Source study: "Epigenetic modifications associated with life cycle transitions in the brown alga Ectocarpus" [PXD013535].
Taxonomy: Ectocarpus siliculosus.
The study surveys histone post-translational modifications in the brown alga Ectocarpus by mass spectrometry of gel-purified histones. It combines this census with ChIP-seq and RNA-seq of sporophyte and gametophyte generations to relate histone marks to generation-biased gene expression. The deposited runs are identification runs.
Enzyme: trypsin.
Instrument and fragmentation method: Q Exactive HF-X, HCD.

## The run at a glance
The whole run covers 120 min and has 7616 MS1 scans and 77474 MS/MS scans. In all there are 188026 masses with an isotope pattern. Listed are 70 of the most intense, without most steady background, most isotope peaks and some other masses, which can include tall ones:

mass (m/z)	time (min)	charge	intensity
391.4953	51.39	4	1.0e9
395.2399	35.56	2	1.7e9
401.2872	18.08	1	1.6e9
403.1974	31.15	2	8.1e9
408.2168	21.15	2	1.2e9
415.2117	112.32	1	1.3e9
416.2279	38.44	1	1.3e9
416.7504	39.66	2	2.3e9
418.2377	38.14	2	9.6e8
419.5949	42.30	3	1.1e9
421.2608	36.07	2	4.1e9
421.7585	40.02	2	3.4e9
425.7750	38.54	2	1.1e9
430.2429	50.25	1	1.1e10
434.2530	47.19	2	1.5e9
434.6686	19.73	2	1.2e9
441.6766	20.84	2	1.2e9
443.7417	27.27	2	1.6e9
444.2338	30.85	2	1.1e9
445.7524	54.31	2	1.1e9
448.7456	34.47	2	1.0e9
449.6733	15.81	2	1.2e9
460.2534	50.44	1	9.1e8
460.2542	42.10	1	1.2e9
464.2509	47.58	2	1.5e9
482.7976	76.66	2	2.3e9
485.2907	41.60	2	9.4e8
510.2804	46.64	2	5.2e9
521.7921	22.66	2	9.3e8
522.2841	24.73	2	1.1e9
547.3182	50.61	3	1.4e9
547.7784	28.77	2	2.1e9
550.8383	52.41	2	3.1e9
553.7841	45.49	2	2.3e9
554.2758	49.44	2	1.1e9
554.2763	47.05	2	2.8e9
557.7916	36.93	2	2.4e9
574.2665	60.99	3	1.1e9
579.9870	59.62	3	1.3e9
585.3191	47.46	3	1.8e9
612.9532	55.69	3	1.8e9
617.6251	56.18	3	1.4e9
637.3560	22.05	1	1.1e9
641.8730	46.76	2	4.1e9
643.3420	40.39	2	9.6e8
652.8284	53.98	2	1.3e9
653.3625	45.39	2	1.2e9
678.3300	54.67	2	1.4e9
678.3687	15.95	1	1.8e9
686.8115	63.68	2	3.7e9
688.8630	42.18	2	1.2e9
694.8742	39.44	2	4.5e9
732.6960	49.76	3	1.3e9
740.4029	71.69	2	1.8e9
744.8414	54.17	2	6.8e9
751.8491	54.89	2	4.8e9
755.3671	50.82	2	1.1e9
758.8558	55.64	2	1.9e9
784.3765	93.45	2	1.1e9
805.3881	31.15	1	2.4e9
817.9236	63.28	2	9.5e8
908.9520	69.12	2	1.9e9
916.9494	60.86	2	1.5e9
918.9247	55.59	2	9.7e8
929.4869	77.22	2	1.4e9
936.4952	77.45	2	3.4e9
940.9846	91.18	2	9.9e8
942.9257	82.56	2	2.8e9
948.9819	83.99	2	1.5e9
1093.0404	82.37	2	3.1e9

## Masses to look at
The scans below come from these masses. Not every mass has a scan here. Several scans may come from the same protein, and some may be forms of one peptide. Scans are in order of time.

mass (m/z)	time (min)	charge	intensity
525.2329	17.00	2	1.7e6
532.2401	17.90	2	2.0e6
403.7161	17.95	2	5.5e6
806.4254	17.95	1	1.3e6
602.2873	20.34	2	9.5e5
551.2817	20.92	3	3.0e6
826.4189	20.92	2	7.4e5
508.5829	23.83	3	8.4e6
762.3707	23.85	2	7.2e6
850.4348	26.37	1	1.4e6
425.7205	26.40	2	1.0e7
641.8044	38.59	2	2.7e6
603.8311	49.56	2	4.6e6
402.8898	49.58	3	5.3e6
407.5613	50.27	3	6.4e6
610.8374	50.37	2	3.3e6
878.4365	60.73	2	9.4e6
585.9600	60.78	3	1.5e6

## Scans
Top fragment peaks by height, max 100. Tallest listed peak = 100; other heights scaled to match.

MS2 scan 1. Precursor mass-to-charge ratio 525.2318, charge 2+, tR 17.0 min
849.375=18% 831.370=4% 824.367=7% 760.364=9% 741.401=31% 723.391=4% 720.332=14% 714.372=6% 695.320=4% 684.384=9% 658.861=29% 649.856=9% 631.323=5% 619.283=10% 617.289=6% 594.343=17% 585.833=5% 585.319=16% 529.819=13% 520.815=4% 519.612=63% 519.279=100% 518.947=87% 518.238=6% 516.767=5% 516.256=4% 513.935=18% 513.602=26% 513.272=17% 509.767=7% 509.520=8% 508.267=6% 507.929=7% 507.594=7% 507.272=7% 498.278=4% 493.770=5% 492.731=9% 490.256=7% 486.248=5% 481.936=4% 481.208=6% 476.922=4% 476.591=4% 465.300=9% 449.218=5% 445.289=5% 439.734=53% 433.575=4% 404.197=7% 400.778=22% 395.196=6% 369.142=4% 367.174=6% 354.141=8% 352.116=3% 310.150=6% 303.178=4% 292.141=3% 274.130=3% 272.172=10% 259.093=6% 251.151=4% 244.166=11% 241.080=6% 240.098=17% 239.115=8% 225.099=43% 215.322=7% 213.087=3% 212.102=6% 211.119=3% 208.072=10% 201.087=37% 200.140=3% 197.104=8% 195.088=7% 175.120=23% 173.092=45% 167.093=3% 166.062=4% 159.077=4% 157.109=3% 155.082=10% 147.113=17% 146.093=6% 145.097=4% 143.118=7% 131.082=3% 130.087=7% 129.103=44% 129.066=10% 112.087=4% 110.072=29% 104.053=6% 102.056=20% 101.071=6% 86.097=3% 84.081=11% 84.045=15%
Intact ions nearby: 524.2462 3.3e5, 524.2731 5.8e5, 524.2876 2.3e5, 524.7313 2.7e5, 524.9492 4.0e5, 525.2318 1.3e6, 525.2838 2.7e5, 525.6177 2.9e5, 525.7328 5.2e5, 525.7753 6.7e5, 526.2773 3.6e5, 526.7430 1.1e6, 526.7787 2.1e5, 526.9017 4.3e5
Fragment matches:
mz,ion
147.113,y1 +K
244.166,y2 +P
404.197,y3 +C(cam)
518.238,y4 +N
619.283,y5 +T
310.150,y5^2
720.332,y6 +T
849.375,y7 +E
201.087,b2 +AE
129.103,y1-H2O
130.087,y1-NH3
831.370,y7-H2O
481.208,y8-NH3^2
173.092,a2
84.045,imm E-H2O
84.081,imm K-NH3
102.056,imm E
Ranked matches:
  AEETTNC(cam)PK - very likely
Source protein: Receptor expression-enhancing protein (Esi_0038_0152, D8LM28)

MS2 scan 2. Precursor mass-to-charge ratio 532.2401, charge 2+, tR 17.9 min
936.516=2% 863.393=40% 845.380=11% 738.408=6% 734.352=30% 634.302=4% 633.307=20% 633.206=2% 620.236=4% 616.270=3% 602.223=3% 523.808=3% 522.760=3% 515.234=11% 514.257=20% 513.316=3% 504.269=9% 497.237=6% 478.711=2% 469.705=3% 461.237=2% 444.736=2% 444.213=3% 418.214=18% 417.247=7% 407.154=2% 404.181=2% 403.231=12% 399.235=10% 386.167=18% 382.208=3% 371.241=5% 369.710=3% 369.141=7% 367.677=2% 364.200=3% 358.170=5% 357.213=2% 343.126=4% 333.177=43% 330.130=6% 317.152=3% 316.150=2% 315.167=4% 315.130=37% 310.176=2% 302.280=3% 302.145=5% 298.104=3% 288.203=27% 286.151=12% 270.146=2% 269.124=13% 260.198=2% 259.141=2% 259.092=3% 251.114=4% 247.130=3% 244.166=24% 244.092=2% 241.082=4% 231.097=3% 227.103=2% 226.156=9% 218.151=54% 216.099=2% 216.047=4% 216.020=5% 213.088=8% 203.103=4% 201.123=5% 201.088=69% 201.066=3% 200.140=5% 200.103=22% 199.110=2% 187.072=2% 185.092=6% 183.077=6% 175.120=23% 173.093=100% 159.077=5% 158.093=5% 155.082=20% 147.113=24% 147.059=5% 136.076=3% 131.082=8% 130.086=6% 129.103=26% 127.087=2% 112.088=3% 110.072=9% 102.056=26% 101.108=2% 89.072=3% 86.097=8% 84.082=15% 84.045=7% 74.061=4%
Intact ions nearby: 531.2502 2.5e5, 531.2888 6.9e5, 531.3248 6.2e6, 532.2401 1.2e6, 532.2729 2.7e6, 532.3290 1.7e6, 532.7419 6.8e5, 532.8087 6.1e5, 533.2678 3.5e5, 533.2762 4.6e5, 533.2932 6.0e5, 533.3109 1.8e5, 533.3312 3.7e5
Relative to scan 1, this peptide measures about 14.02 Da heavier. Recurring here: scan 1's b2, y1 and y2. Shifted by that mass, divided by the ion's charge: that scan's y3 to 418.214, y5 to 633.307, y5^2 to 317.152, y6 to 734.352, y7 to 863.393.
Fragment matches:
mz,ion
147.113,y1 +K
244.166,y2 +P
418.214,y3 +C(pam)
633.307,y5 +TN
317.152,y5^2
734.352,y6 +T
367.677,y6^2
863.393,y7 +E
201.088,b2 +AE
330.130,b3 +E
129.103,y1-H2O
130.086,y1-NH3
226.156,y2-H2O
515.234,y4-NH3
845.380,y7-H2O
183.077,b2-H2O
173.093,a2
74.061,imm T
84.045,imm E-H2O
84.082,imm K-NH3
101.108,imm K
102.056,imm E
Ranked matches:
  AEETTNC(pam)PK - very likely
Source protein: Receptor expression-enhancing protein (Esi_0038_0152, D8LM28)

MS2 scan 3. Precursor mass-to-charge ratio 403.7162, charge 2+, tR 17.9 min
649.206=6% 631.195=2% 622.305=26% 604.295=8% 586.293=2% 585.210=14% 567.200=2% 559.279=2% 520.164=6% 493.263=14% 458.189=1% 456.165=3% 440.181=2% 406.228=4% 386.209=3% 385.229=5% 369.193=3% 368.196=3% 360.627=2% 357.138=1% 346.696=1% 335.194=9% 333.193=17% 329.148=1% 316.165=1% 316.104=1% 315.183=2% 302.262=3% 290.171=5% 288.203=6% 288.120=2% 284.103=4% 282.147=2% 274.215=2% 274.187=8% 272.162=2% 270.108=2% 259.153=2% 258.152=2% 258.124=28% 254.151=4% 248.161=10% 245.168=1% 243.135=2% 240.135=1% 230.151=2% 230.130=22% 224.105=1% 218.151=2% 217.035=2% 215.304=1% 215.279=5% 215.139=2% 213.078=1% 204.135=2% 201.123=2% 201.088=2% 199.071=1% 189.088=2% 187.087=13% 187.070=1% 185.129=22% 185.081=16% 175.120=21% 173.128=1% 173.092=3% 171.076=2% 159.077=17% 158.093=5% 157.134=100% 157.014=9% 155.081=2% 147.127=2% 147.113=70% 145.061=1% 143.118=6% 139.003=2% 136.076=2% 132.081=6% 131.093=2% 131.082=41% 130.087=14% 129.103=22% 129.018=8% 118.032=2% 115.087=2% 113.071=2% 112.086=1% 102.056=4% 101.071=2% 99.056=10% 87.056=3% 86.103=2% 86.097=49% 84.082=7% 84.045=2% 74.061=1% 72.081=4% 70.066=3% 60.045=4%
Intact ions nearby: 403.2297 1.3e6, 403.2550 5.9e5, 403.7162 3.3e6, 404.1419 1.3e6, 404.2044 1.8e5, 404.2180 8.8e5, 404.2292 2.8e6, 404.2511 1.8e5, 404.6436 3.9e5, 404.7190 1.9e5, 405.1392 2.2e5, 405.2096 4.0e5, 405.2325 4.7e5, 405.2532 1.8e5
Fragment matches:
mz,ion
147.113,y1 +K
248.161,y2 +T
335.194,y3 +S
406.228,y4 +A
493.263,y5 +S
622.305,y6 +E
368.196,y7^2 +I
185.129,b2 +AI
559.279,b6
129.103,y1-H2O
130.087,y1-NH3
230.151,y2-H2O
604.295,y6-H2O
157.134,a2
131.082,int(SA-CO)
159.077,int(SA)
171.076,int(ST-H2O)
189.088,int(ST)
215.139,int(IE-CO)
243.135,int(IE)
270.108,int(ESA-H2O)
288.120,int(ESA)
60.045,imm S
74.061,imm T
84.045,imm E-H2O
84.082,imm K-NH3
86.097,imm L/I
102.056,imm E
Ranked matches:
  AIESASTK - near certain
Source protein: Receptor expression-enhancing protein (Esi_0038_0152, D8LM28)

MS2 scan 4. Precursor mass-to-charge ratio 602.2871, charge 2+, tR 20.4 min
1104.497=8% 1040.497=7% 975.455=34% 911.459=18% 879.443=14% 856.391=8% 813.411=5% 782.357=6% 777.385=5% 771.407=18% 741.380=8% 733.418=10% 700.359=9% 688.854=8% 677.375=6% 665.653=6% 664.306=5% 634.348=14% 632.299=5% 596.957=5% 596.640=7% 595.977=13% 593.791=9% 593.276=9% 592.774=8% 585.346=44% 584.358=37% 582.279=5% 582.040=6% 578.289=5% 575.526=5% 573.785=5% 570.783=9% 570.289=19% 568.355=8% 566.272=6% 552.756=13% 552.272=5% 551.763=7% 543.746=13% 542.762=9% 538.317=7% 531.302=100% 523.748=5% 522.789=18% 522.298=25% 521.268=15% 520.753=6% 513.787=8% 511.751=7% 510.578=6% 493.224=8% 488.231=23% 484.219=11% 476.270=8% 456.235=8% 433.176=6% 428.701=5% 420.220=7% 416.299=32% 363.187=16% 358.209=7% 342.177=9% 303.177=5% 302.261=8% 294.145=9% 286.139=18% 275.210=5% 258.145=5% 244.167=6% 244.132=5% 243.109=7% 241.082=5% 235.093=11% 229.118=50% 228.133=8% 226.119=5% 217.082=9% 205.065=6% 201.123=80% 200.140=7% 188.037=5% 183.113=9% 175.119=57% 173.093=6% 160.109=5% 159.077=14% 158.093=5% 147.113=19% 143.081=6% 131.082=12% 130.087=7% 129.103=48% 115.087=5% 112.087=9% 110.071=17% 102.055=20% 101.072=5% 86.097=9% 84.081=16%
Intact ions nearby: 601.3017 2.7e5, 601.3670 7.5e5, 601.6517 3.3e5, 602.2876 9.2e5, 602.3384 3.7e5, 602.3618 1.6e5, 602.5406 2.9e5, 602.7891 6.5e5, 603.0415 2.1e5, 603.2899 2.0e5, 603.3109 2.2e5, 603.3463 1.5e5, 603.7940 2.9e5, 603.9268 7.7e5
Fragment matches:
mz,ion
235.093,y2 +DT
363.187,y3 +K
476.270,y4 +L
700.359,y6 +SH
771.407,y7 +A
975.455,y9 +GM(ox)
488.231,y9^2
1104.497,y10 +E
552.756,y10^2
229.118,b2 +VE
286.139,b3 +G
433.176,b4 +M(ox)
542.762,b10^2
102.055,y1-H2O
217.082,y2-H2O
911.459,y9-CH4SO
456.235,y9-CH4SO^2
1040.497,y10-CH4SO
520.753,y10-CH4SO^2
543.746,y10-H2O^2
664.306,b7-CH4SO
777.385,b8-CH4SO
201.123,a2
258.145,a3
570.289,parent-CH4SO^2
593.276,parent-H2O^2
84.081,imm K-NH3
86.097,imm L/I
110.071,imm H
Ranked matches:
  VEGM(ox)ASHLKDT - near certain
Source protein: Receptor expression-enhancing protein (Esi_0038_0152, D8LM28)

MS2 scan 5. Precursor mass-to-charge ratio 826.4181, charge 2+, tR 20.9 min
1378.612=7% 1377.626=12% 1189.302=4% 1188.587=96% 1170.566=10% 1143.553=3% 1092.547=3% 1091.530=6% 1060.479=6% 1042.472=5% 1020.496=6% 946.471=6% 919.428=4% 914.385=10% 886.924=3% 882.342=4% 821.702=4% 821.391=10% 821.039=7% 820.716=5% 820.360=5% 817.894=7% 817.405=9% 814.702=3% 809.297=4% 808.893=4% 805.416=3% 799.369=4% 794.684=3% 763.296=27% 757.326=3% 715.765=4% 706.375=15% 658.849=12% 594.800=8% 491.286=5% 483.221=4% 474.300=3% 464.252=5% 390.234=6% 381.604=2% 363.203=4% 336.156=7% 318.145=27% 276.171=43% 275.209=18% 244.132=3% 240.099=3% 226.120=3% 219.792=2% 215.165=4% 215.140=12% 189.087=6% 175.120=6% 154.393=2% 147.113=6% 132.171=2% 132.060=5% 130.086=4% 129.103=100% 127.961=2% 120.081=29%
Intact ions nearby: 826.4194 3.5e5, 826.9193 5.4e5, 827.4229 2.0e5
Fragment matches:
mz,ion
147.113,y1 +K
275.209,y2 +K
390.234,y3 +D
491.286,y4 +T
706.375,y7 +GSA
821.391,y8 +D
1020.496,y10 +AQ
1091.530,y11 +A
1188.587,y12 +P
594.800,y12^2
658.849,y13^2 +K
189.087,b2 +TS
336.156,b3 +F
464.252,b4 +K
946.471,b9
1377.626,b14
129.103,y1-H2O
130.086,y1-NH3
1170.566,y12-H2O
318.145,b3-H2O
1143.553,b12-H2O
817.405,parent-H2O^2
817.894,parent-NH3^2
276.171,int(FK)
363.203,int(SFK)
483.221,int(PAAQD)
120.081,imm F
Ranked matches:
  TSFKPAAQDGSATDKK - near certain
Source protein: Uncharacterized protein (Esi_0018_0103, D7FNL2)

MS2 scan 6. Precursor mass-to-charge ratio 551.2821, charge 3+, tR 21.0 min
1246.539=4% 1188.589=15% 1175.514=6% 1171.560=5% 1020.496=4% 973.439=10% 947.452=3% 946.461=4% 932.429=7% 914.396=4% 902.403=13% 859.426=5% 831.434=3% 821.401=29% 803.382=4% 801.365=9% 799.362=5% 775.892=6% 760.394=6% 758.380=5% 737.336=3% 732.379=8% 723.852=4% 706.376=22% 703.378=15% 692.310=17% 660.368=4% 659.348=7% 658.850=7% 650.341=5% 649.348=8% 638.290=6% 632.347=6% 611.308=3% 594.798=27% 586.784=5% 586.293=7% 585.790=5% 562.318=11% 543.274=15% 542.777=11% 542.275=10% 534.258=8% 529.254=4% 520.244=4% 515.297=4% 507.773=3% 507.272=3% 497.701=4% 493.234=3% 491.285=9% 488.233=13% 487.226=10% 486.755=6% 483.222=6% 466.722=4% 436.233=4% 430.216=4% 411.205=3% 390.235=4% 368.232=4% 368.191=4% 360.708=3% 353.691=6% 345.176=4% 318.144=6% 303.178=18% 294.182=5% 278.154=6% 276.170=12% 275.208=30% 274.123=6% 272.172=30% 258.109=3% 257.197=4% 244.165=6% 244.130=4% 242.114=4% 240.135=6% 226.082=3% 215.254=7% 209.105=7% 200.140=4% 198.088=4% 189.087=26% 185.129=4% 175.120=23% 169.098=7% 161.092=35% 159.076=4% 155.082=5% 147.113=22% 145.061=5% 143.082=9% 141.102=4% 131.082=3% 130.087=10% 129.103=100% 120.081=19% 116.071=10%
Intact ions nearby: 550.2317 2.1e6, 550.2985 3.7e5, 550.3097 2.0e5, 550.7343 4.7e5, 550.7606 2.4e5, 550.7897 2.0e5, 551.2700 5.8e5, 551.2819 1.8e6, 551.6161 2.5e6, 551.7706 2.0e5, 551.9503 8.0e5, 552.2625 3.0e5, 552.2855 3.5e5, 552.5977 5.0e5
Same neutral mass as scan 5, in a different charge state and at about the same time. The peaks in common include scan 5's y3, y4, y7, y8, y10, y12, y12^2 and y13^2.
Fragment matches:
mz,ion
147.113,y1 +K
275.208,y2 +K
390.235,y3 +D
491.285,y4 +T
562.318,y5 +A
649.348,y6 +S
706.376,y7 +G
353.691,y7^2
821.401,y8 +D
411.205,y8^2
1020.496,y10 +AQ
1188.589,y12 +PA
594.798,y12^2
658.850,y13^2 +K
732.379,y14^2 +F
775.892,y15^2 +S
189.087,b2 +TS
632.347,b6
703.378,b7 +A
831.434,b8 +Q
946.461,b9 +D
129.103,y1-H2O
130.087,y1-NH3
257.197,y2-H2O
345.176,y7-NH3^2
932.429,y9-NH3
466.722,y9-NH3^2
1171.560,y12-NH3
585.790,y12-H2O^2
318.144,b3-H2O
161.092,a2
131.082,int(SA-CO)
141.102,int(PA-CO)
143.082,int(AA)
145.061,int(GS)
159.076,int(SA)
169.098,int(PA)
240.135,int(PAA)
244.130,int(DK)
276.170,int(FK)
368.191,int(PAAQ)
368.232,int(KPAA)
483.222,int(PAAQD)
120.081,imm F
659.348,y13^2 iso1
Ranked matches:
  TSFKPAAQDGSATDKK - near certain
Source protein: Uncharacterized protein (Esi_0018_0103, D7FNL2)
Probably co-isolated: KATYGYDQR (2+), giving y1 175.120, b2 200.140, y2 303.178, y5 638.290, b7 799.362, y7 902.403, y8 973.439

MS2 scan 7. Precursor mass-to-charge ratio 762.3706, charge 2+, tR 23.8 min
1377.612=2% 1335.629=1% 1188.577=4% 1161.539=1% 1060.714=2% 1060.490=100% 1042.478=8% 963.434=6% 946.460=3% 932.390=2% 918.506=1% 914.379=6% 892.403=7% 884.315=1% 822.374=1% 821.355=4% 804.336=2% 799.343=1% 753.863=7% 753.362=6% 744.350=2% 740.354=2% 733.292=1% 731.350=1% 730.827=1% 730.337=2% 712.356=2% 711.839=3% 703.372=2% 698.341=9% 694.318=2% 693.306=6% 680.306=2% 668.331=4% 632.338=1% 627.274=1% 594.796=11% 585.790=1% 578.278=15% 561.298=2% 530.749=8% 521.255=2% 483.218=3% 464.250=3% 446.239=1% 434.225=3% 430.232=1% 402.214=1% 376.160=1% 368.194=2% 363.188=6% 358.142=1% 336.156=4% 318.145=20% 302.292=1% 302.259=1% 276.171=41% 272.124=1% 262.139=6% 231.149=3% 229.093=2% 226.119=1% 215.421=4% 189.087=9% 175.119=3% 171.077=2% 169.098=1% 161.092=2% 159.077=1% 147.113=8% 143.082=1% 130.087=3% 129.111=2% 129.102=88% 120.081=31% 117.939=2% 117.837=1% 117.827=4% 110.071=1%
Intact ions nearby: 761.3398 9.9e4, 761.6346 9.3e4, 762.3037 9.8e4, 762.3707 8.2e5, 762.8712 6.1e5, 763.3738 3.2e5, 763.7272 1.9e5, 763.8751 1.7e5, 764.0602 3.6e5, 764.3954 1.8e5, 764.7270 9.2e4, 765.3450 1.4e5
Relative to scan 5, the neutral mass is about 128.10 Da lighter. Shared peaks include that scan's b2, b3, b4, b9, b14 and y1. Moved by the same mass: that scan's y3 to 262.139 (y2 here), y4 to 363.188 (y3 here), y7 to 578.278 (y6 here), y8 to 693.306 (y7 here), y10 to 892.403 (y9 here).
Fragment matches:
mz,ion
147.113,y1 +K
262.139,y2 +D
363.188,y3 +T
434.225,y4 +A
521.255,y5 +S
578.278,y6 +G
693.306,y7 +D
821.355,y8 +Q
892.403,y9 +A
963.434,y10 +A
1060.490,y11 +P
530.749,y11^2
1188.577,y12 +K
594.796,y12^2
1335.629,y13 +F
668.331,y13^2
711.839,y14^2 +S
189.087,b2 +TS
336.156,b3 +F
464.250,b4 +K
561.298,b5 +P
632.338,b6 +A
703.372,b7 +A
946.460,b9 +QD
1161.539,b12 +GSA
1377.612,b14 +TD
129.102,y1-H2O
130.087,y1-NH3
804.336,y8-NH3
1042.478,y11-H2O
585.790,y12-H2O^2
171.077,b2-H2O
318.145,b3-H2O
446.239,b4-H2O
680.306,b14-H2O^2
161.092,a2
753.362,parent-H2O^2
753.863,parent-NH3^2
143.082,int(AA)
159.077,int(SA)
169.098,int(PA)
276.171,int(FK)
368.194,int(PAAQ)
483.218,int(PAAQD)
120.081,imm F
Ranked matches:
  TSFKPAAQDGSATDK - near certain
Source protein: Uncharacterized protein (Esi_0018_0103, D7FNL2)

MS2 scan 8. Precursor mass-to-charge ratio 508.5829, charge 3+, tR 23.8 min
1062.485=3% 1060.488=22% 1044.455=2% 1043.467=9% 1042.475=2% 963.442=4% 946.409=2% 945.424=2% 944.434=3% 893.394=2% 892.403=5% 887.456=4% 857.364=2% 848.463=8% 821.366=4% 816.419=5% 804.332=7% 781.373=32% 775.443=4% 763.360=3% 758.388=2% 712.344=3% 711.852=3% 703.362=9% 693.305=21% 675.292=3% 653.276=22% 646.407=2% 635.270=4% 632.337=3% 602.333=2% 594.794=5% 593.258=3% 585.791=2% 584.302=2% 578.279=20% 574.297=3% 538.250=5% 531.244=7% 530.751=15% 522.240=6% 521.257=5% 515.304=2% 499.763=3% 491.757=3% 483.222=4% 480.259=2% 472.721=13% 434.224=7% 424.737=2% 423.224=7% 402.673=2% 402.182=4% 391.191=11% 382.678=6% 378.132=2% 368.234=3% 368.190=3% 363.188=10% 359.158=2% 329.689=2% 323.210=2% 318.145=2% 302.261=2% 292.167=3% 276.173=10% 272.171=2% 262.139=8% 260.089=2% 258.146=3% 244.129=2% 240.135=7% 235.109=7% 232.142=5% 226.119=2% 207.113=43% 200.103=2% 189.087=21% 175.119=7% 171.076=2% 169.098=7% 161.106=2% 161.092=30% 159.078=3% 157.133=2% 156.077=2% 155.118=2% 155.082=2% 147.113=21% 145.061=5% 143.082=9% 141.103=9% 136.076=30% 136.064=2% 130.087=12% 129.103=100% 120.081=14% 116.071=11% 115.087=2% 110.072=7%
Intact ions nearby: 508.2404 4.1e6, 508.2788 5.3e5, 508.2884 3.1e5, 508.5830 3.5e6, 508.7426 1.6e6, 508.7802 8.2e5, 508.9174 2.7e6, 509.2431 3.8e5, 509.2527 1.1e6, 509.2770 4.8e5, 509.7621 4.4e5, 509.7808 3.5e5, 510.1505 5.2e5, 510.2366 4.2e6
Same neutral mass as scan 7, at another charge and at about the same time. The peaks in common include scan 7's y7, y8, y9, y10, y11, y11^2, y12^2 and y14^2.
Fragment matches:
mz,ion
147.113,y1 +K
262.139,y2 +D
363.188,y3 +T
434.224,y4 +A
521.257,y5 +S
578.279,y6 +G
693.305,y7 +D
821.366,y8 +Q
892.403,y9 +A
963.442,y10 +A
1060.488,y11 +P
530.751,y11^2
594.794,y12^2 +K
711.852,y14^2 +SF
189.087,b2 +TS
632.337,b6
129.103,y1-H2O
130.087,y1-NH3
244.129,y2-H2O
675.292,y7-H2O
804.332,y8-NH3
402.182,y8-H2O^2
402.673,y8-NH3^2
945.424,y10-H2O
946.409,y10-NH3
1042.475,y11-H2O
1043.467,y11-NH3
522.240,y11-NH3^2
585.791,y12-H2O^2
171.076,b2-H2O
318.145,b3-H2O
161.092,a2
240.135,int(PAA)
260.089,int(DGS)
368.190,int(PAAQ)
483.222,int(PAAQD)
120.081,imm F
Ranked matches:
  TSFKPAAQDGSATDK - near certain
Source protein: Uncharacterized protein (Esi_0018_0103, D7FNL2)

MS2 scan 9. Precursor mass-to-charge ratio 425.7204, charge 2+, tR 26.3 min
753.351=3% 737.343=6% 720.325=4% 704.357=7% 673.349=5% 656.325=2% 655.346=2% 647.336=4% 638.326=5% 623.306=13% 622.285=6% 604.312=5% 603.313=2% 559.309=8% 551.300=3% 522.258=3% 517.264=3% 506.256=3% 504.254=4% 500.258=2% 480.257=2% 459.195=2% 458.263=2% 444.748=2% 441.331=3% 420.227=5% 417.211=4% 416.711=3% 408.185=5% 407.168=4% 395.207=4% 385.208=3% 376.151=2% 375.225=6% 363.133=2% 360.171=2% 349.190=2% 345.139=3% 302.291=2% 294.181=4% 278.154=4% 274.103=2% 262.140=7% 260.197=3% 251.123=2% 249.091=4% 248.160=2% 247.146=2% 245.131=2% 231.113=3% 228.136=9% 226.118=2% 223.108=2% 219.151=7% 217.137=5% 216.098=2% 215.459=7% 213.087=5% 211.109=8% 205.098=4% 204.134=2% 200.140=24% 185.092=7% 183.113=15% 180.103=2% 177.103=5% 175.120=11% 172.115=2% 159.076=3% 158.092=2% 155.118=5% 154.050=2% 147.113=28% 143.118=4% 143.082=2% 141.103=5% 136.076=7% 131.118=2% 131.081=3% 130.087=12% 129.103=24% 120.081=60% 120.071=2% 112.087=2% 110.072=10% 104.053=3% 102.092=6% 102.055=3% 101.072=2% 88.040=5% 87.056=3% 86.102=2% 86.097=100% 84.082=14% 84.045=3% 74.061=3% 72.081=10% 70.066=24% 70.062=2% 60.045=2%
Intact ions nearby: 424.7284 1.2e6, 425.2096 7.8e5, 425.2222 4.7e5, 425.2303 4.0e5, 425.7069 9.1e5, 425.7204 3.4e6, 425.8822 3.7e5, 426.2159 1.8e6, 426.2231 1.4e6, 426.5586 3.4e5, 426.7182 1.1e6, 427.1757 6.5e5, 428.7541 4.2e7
Fragment matches:
mz,ion
147.113,y1 +K
262.140,y2 +D
375.225,y3 +L
522.258,y4 +M(ox)
623.306,y5 +T
737.343,y6 +N
228.136,b2 +LN
129.103,y1-H2O
130.087,y1-NH3
458.263,y4-CH4SO
504.254,y4-H2O
559.309,y5-CH4SO
673.349,y6-CH4SO
720.325,y6-NH3
360.171,y6-H2O^2
211.109,b2-NH3
459.195,b4-NH3
200.140,a2
416.711,parent-H2O^2
417.211,parent-NH3^2
363.133,int(NTM(ox))
376.151,int(M(ox)LD)
74.061,imm T
84.082,imm K-NH3
86.097,imm L/I
87.056,imm N
88.040,imm D
104.053,imm M
Ranked matches:
  LNTM(ox)LDK - near certain
Source protein: Receptor expression-enhancing protein (Esi_0038_0152, D8LM28)

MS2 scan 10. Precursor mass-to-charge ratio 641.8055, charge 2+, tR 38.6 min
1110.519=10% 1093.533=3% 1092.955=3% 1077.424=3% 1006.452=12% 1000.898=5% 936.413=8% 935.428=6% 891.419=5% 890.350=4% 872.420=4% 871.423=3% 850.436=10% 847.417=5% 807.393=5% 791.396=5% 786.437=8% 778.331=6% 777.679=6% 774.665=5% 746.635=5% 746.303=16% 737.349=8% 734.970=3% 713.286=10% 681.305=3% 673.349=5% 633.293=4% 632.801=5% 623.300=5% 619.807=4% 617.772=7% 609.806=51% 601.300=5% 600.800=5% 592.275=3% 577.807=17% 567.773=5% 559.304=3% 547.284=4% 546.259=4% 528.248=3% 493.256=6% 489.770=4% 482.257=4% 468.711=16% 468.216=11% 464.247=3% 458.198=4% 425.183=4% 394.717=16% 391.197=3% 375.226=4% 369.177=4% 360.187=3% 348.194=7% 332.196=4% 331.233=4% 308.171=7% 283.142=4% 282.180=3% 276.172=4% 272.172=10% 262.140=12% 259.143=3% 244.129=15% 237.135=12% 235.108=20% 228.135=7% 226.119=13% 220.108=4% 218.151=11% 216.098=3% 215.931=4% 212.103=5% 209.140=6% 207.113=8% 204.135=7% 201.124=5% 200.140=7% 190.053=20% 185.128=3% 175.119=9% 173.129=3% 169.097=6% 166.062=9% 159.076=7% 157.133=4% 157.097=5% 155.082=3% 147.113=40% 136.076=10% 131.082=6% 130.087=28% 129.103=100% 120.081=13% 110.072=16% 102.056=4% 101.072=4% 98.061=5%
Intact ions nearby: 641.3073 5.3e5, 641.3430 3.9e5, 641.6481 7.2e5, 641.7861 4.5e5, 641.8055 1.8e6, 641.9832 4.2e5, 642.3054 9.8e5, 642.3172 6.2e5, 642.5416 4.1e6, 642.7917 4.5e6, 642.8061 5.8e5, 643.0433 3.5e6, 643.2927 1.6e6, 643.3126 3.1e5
Relative to scan 9, this peptide measures about 432.17 Da heavier. The peaks in common include that scan's y1, y2, y3, y5 and y6.
Fragment matches:
mz,ion
147.113,y1 +K
262.140,y2 +D
375.226,y3 +L
623.300,y5 +TM(ox)
737.349,y6 +N
369.177,y6^2
850.436,y7 +L
489.770,y8^2 +K
547.284,y9^2 +D
190.053,b1 +(ac)-M(ox)
546.259,b4 +DKL
129.103,y1-H2O
130.087,y1-NH3
244.129,y2-H2O
673.349,y6-CH4SO
786.437,y7-CH4SO
528.248,b4-H2O
609.806,parent-CH4SO^2
632.801,parent-H2O^2
633.293,parent-NH3^2
Ranked matches:
  (ac)-M(ox)DKLNTM(ox)LDK - near certain
Source protein: Receptor expression-enhancing protein (Esi_0038_0152, D8LM28)

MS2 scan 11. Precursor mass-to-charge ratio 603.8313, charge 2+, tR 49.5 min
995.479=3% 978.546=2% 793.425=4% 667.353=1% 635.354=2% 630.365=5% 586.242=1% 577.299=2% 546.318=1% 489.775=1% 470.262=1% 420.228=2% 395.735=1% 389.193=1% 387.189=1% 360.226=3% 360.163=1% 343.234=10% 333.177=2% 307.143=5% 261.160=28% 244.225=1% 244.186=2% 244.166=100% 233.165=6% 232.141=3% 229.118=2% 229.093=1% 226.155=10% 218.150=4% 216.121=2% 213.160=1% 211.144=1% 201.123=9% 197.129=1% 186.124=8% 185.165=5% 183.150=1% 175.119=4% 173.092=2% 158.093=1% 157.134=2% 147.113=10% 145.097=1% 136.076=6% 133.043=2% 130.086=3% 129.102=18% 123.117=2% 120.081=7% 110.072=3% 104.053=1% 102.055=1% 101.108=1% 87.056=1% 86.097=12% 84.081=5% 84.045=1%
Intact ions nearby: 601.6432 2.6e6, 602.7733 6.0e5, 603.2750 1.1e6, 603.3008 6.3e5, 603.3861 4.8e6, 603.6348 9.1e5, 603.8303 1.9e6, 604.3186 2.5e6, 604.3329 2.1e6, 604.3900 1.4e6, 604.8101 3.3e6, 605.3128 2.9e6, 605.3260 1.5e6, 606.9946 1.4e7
Fragment matches:
mz,ion
147.113,y1 +K
307.143,y2 +C(cam)
420.228,y3 +L
630.365,y5 +PI
793.425,y6 +Y
978.546,y8 +GK
489.775,y8^2
546.318,y9^2 +L
229.118,b2 +DL
577.299,b5 +GKY
129.102,y1-H2O
130.086,y1-NH3
201.123,a2
84.081,imm K-NH3
86.097,imm L/I
101.108,imm K
133.043,imm C(cam)
136.076,imm Y
Ranked matches:
  DLGKYPILC(cam)K - near certain
Source protein: Receptor expression-enhancing protein (Esi_0038_0152, D8LM28)

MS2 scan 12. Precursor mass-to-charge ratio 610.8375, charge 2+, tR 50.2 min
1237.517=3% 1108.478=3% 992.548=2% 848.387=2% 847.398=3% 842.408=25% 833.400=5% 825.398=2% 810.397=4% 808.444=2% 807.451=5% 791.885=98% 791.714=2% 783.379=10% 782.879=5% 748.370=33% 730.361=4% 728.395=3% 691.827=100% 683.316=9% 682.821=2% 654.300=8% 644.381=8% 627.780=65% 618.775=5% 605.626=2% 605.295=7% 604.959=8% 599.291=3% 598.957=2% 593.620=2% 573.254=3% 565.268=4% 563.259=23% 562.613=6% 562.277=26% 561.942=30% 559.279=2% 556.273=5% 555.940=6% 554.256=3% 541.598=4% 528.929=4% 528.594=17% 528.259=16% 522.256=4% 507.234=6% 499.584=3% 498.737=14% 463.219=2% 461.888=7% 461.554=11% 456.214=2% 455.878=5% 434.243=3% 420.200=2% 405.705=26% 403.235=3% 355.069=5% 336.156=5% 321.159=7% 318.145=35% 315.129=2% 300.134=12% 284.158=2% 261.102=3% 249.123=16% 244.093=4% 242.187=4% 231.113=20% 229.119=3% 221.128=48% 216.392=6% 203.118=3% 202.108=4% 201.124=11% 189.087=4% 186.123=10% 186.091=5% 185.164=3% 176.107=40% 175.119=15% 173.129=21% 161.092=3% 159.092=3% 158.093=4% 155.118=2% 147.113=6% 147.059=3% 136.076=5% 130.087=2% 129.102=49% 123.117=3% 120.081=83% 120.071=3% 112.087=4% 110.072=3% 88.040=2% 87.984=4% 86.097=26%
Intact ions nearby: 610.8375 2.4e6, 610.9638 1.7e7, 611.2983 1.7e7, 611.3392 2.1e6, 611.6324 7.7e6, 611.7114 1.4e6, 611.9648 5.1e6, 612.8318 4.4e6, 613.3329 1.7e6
Fragment matches:
mz,ion
147.113,y1 +K
321.159,y2 +C(pam)
434.243,y3 +L
644.381,y5 +PI
807.451,y6 +Y
992.548,y8 +GK
229.119,b2 +DL
129.102,y1-H2O
130.087,y1-NH3
88.040,a1
201.124,a2
86.097,imm L/I
136.076,imm Y
Ranked matches:
  DLGKYPILC(pam)K - long shot
Source protein: Receptor expression-enhancing protein (Esi_0038_0152, D8LM28), if the peptide is right

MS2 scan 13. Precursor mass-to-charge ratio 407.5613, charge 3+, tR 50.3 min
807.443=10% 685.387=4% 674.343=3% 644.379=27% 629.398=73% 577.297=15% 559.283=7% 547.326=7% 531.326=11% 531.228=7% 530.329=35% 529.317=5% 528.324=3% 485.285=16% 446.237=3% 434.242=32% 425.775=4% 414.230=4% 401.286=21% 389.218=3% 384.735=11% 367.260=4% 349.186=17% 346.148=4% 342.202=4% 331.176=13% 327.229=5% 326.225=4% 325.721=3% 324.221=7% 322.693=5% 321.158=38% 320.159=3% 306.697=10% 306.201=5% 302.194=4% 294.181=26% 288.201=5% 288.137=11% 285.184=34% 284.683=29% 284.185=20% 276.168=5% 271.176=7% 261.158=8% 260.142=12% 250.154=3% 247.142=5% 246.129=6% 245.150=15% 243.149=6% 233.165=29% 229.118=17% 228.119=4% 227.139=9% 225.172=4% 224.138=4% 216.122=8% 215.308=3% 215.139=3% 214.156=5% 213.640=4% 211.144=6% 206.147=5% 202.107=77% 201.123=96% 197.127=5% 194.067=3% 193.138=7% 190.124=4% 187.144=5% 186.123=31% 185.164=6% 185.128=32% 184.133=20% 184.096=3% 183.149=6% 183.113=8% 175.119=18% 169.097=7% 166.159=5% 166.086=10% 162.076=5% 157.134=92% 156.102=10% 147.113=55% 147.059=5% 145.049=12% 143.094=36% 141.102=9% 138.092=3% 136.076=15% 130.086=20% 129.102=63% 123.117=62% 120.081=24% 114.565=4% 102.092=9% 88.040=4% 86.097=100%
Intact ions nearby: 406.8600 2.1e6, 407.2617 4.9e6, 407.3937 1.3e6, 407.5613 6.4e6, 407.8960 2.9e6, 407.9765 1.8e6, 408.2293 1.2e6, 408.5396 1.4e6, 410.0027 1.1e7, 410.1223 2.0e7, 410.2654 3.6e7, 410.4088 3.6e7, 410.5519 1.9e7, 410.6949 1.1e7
Against scan 11, this peptide measures about 14.01 Da heavier. The peaks in common include scan 11's b2, b5 and y1. Shifted by that mass: that scan's y2 to 321.158, y3 to 434.242, y5 to 644.379, y6 to 807.443.
Fragment matches:
mz,ion
147.113,y1 +K
321.158,y2 +C(pam)
434.242,y3 +L
547.326,y4 +I
644.379,y5 +P
322.693,y5^2
807.443,y6 +Y
229.118,b2 +DL
414.230,b4 +GK
577.297,b5 +Y
674.343,b6 +P
129.102,y1-H2O
130.086,y1-NH3
529.317,y4-H2O
559.283,b5-H2O
88.040,a1
201.123,a2
349.186,int(GKY)
389.218,int(KYP)
446.237,int(GKYP)
86.097,imm L/I
136.076,imm Y
Ranked matches:
  DLGKYPILC(pam)K - very likely
Source protein: Receptor expression-enhancing protein (Esi_0038_0152, D8LM28)

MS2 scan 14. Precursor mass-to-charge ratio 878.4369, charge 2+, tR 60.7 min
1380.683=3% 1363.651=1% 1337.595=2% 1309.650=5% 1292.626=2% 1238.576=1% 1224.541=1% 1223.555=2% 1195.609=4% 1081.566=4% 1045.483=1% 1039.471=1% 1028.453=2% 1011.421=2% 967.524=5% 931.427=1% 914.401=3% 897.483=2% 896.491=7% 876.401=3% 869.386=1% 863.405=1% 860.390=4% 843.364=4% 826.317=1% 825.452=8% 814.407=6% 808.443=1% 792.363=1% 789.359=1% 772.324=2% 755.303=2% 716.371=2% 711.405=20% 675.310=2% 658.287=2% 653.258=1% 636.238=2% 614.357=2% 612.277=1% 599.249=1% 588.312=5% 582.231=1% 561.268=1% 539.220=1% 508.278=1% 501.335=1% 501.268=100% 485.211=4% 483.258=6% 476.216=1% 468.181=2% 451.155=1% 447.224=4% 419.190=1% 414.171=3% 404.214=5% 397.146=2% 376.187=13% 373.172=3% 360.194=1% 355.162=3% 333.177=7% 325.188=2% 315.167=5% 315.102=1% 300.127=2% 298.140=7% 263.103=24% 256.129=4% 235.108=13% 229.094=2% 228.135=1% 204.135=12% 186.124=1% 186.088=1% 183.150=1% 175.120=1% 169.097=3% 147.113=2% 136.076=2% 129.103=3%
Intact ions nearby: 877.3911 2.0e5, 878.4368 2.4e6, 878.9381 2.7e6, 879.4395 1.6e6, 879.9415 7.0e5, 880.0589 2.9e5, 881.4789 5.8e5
Fragment matches:
mz,ion
147.113,y1 +K
204.135,y2 +G
333.177,y3 +E
404.214,y4 +A
501.268,y5 +P
614.357,y6 +I
711.405,y7 +P
825.452,y8 +N
896.491,y9 +A
967.524,y10 +A
1081.566,y11 +N
1195.609,y12 +N
1309.650,y13 +N
1380.683,y14 +A
263.103,b2 +DF
376.187,b3 +L
447.224,b4 +A
561.268,b5 +N
675.310,b6 +N
789.359,b7 +N
860.390,b8 +A
931.427,b9 +A
129.103,y1-H2O
186.124,y2-H2O
315.167,y3-H2O
483.258,y5-H2O
1292.626,y13-NH3
1363.651,y14-NH3
658.287,b6-NH3
772.324,b7-NH3
843.364,b8-NH3
914.401,b9-NH3
1028.453,b10-NH3
1238.576,b12-NH3
235.108,a2
169.097,int(PA)
186.088,int(AN)
229.094,int(NN)
298.140,int(PAE)
325.188,int(NPI)
355.162,int(PAEG)
414.171,int(ANNN)
508.278,int(PIPAE)
Ranked matches:
  DFLANNNAANPIPAEGK - near certain
Source protein: Receptor expression-enhancing protein (Esi_0038_0152, D8LM28)

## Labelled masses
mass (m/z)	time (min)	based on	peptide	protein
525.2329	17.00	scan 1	AEETTNC(cam)PK	Receptor expression-enhancing protein (D8LM28)
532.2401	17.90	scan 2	AEETTNC(pam)PK	Receptor expression-enhancing protein (D8LM28)
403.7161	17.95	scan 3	AIESASTK	Receptor expression-enhancing protein (D8LM28)
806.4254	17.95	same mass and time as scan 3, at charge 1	AIESASTK	Receptor expression-enhancing protein (D8LM28)
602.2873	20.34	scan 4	VEGM(ox)ASHLKDT	Receptor expression-enhancing protein (D8LM28)
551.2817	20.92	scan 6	TSFKPAAQDGSATDKK	Uncharacterized protein (D7FNL2)
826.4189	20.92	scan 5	TSFKPAAQDGSATDKK	Uncharacterized protein (D7FNL2)
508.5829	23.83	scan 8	TSFKPAAQDGSATDK	Uncharacterized protein (D7FNL2)
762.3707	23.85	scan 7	TSFKPAAQDGSATDK	Uncharacterized protein (D7FNL2)
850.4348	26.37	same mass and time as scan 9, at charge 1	LNTM(ox)LDK	Receptor expression-enhancing protein (D8LM28)
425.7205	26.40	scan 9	LNTM(ox)LDK	Receptor expression-enhancing protein (D8LM28)
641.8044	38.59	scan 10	(ac)-M(ox)DKLNTM(ox)LDK	Receptor expression-enhancing protein (D8LM28)
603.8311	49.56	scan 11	DLGKYPILC(cam)K	Receptor expression-enhancing protein (D8LM28)
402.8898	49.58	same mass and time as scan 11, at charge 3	DLGKYPILC(cam)K	Receptor expression-enhancing protein (D8LM28)
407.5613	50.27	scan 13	DLGKYPILC(pam)K	Receptor expression-enhancing protein (D8LM28)
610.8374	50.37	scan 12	DLGKYPILC(pam)K (only a guess)	Receptor expression-enhancing protein (D8LM28), if the peptide is right
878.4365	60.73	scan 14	DFLANNNAANPIPAEGK	Receptor expression-enhancing protein (D8LM28)
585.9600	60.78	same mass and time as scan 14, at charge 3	DFLANNNAANPIPAEGK	Receptor expression-enhancing protein (D8LM28)

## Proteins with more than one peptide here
- Scans 1, 2, 3, 4, 9, 10, 11, 13 and 14: 7 peptides of Receptor expression-enhancing protein (Esi_0038_0152, D8LM28). These scans cover residues 1-10, 14-32, 72-79 and 140-167 of its 167 residues. Scan 12 may belong here too.
- Scans 5, 6, 7 and 8: 2 peptides of Uncharacterized protein (Esi_0018_0103, D7FNL2). These scans cover residues 114-129 of its 131 residues.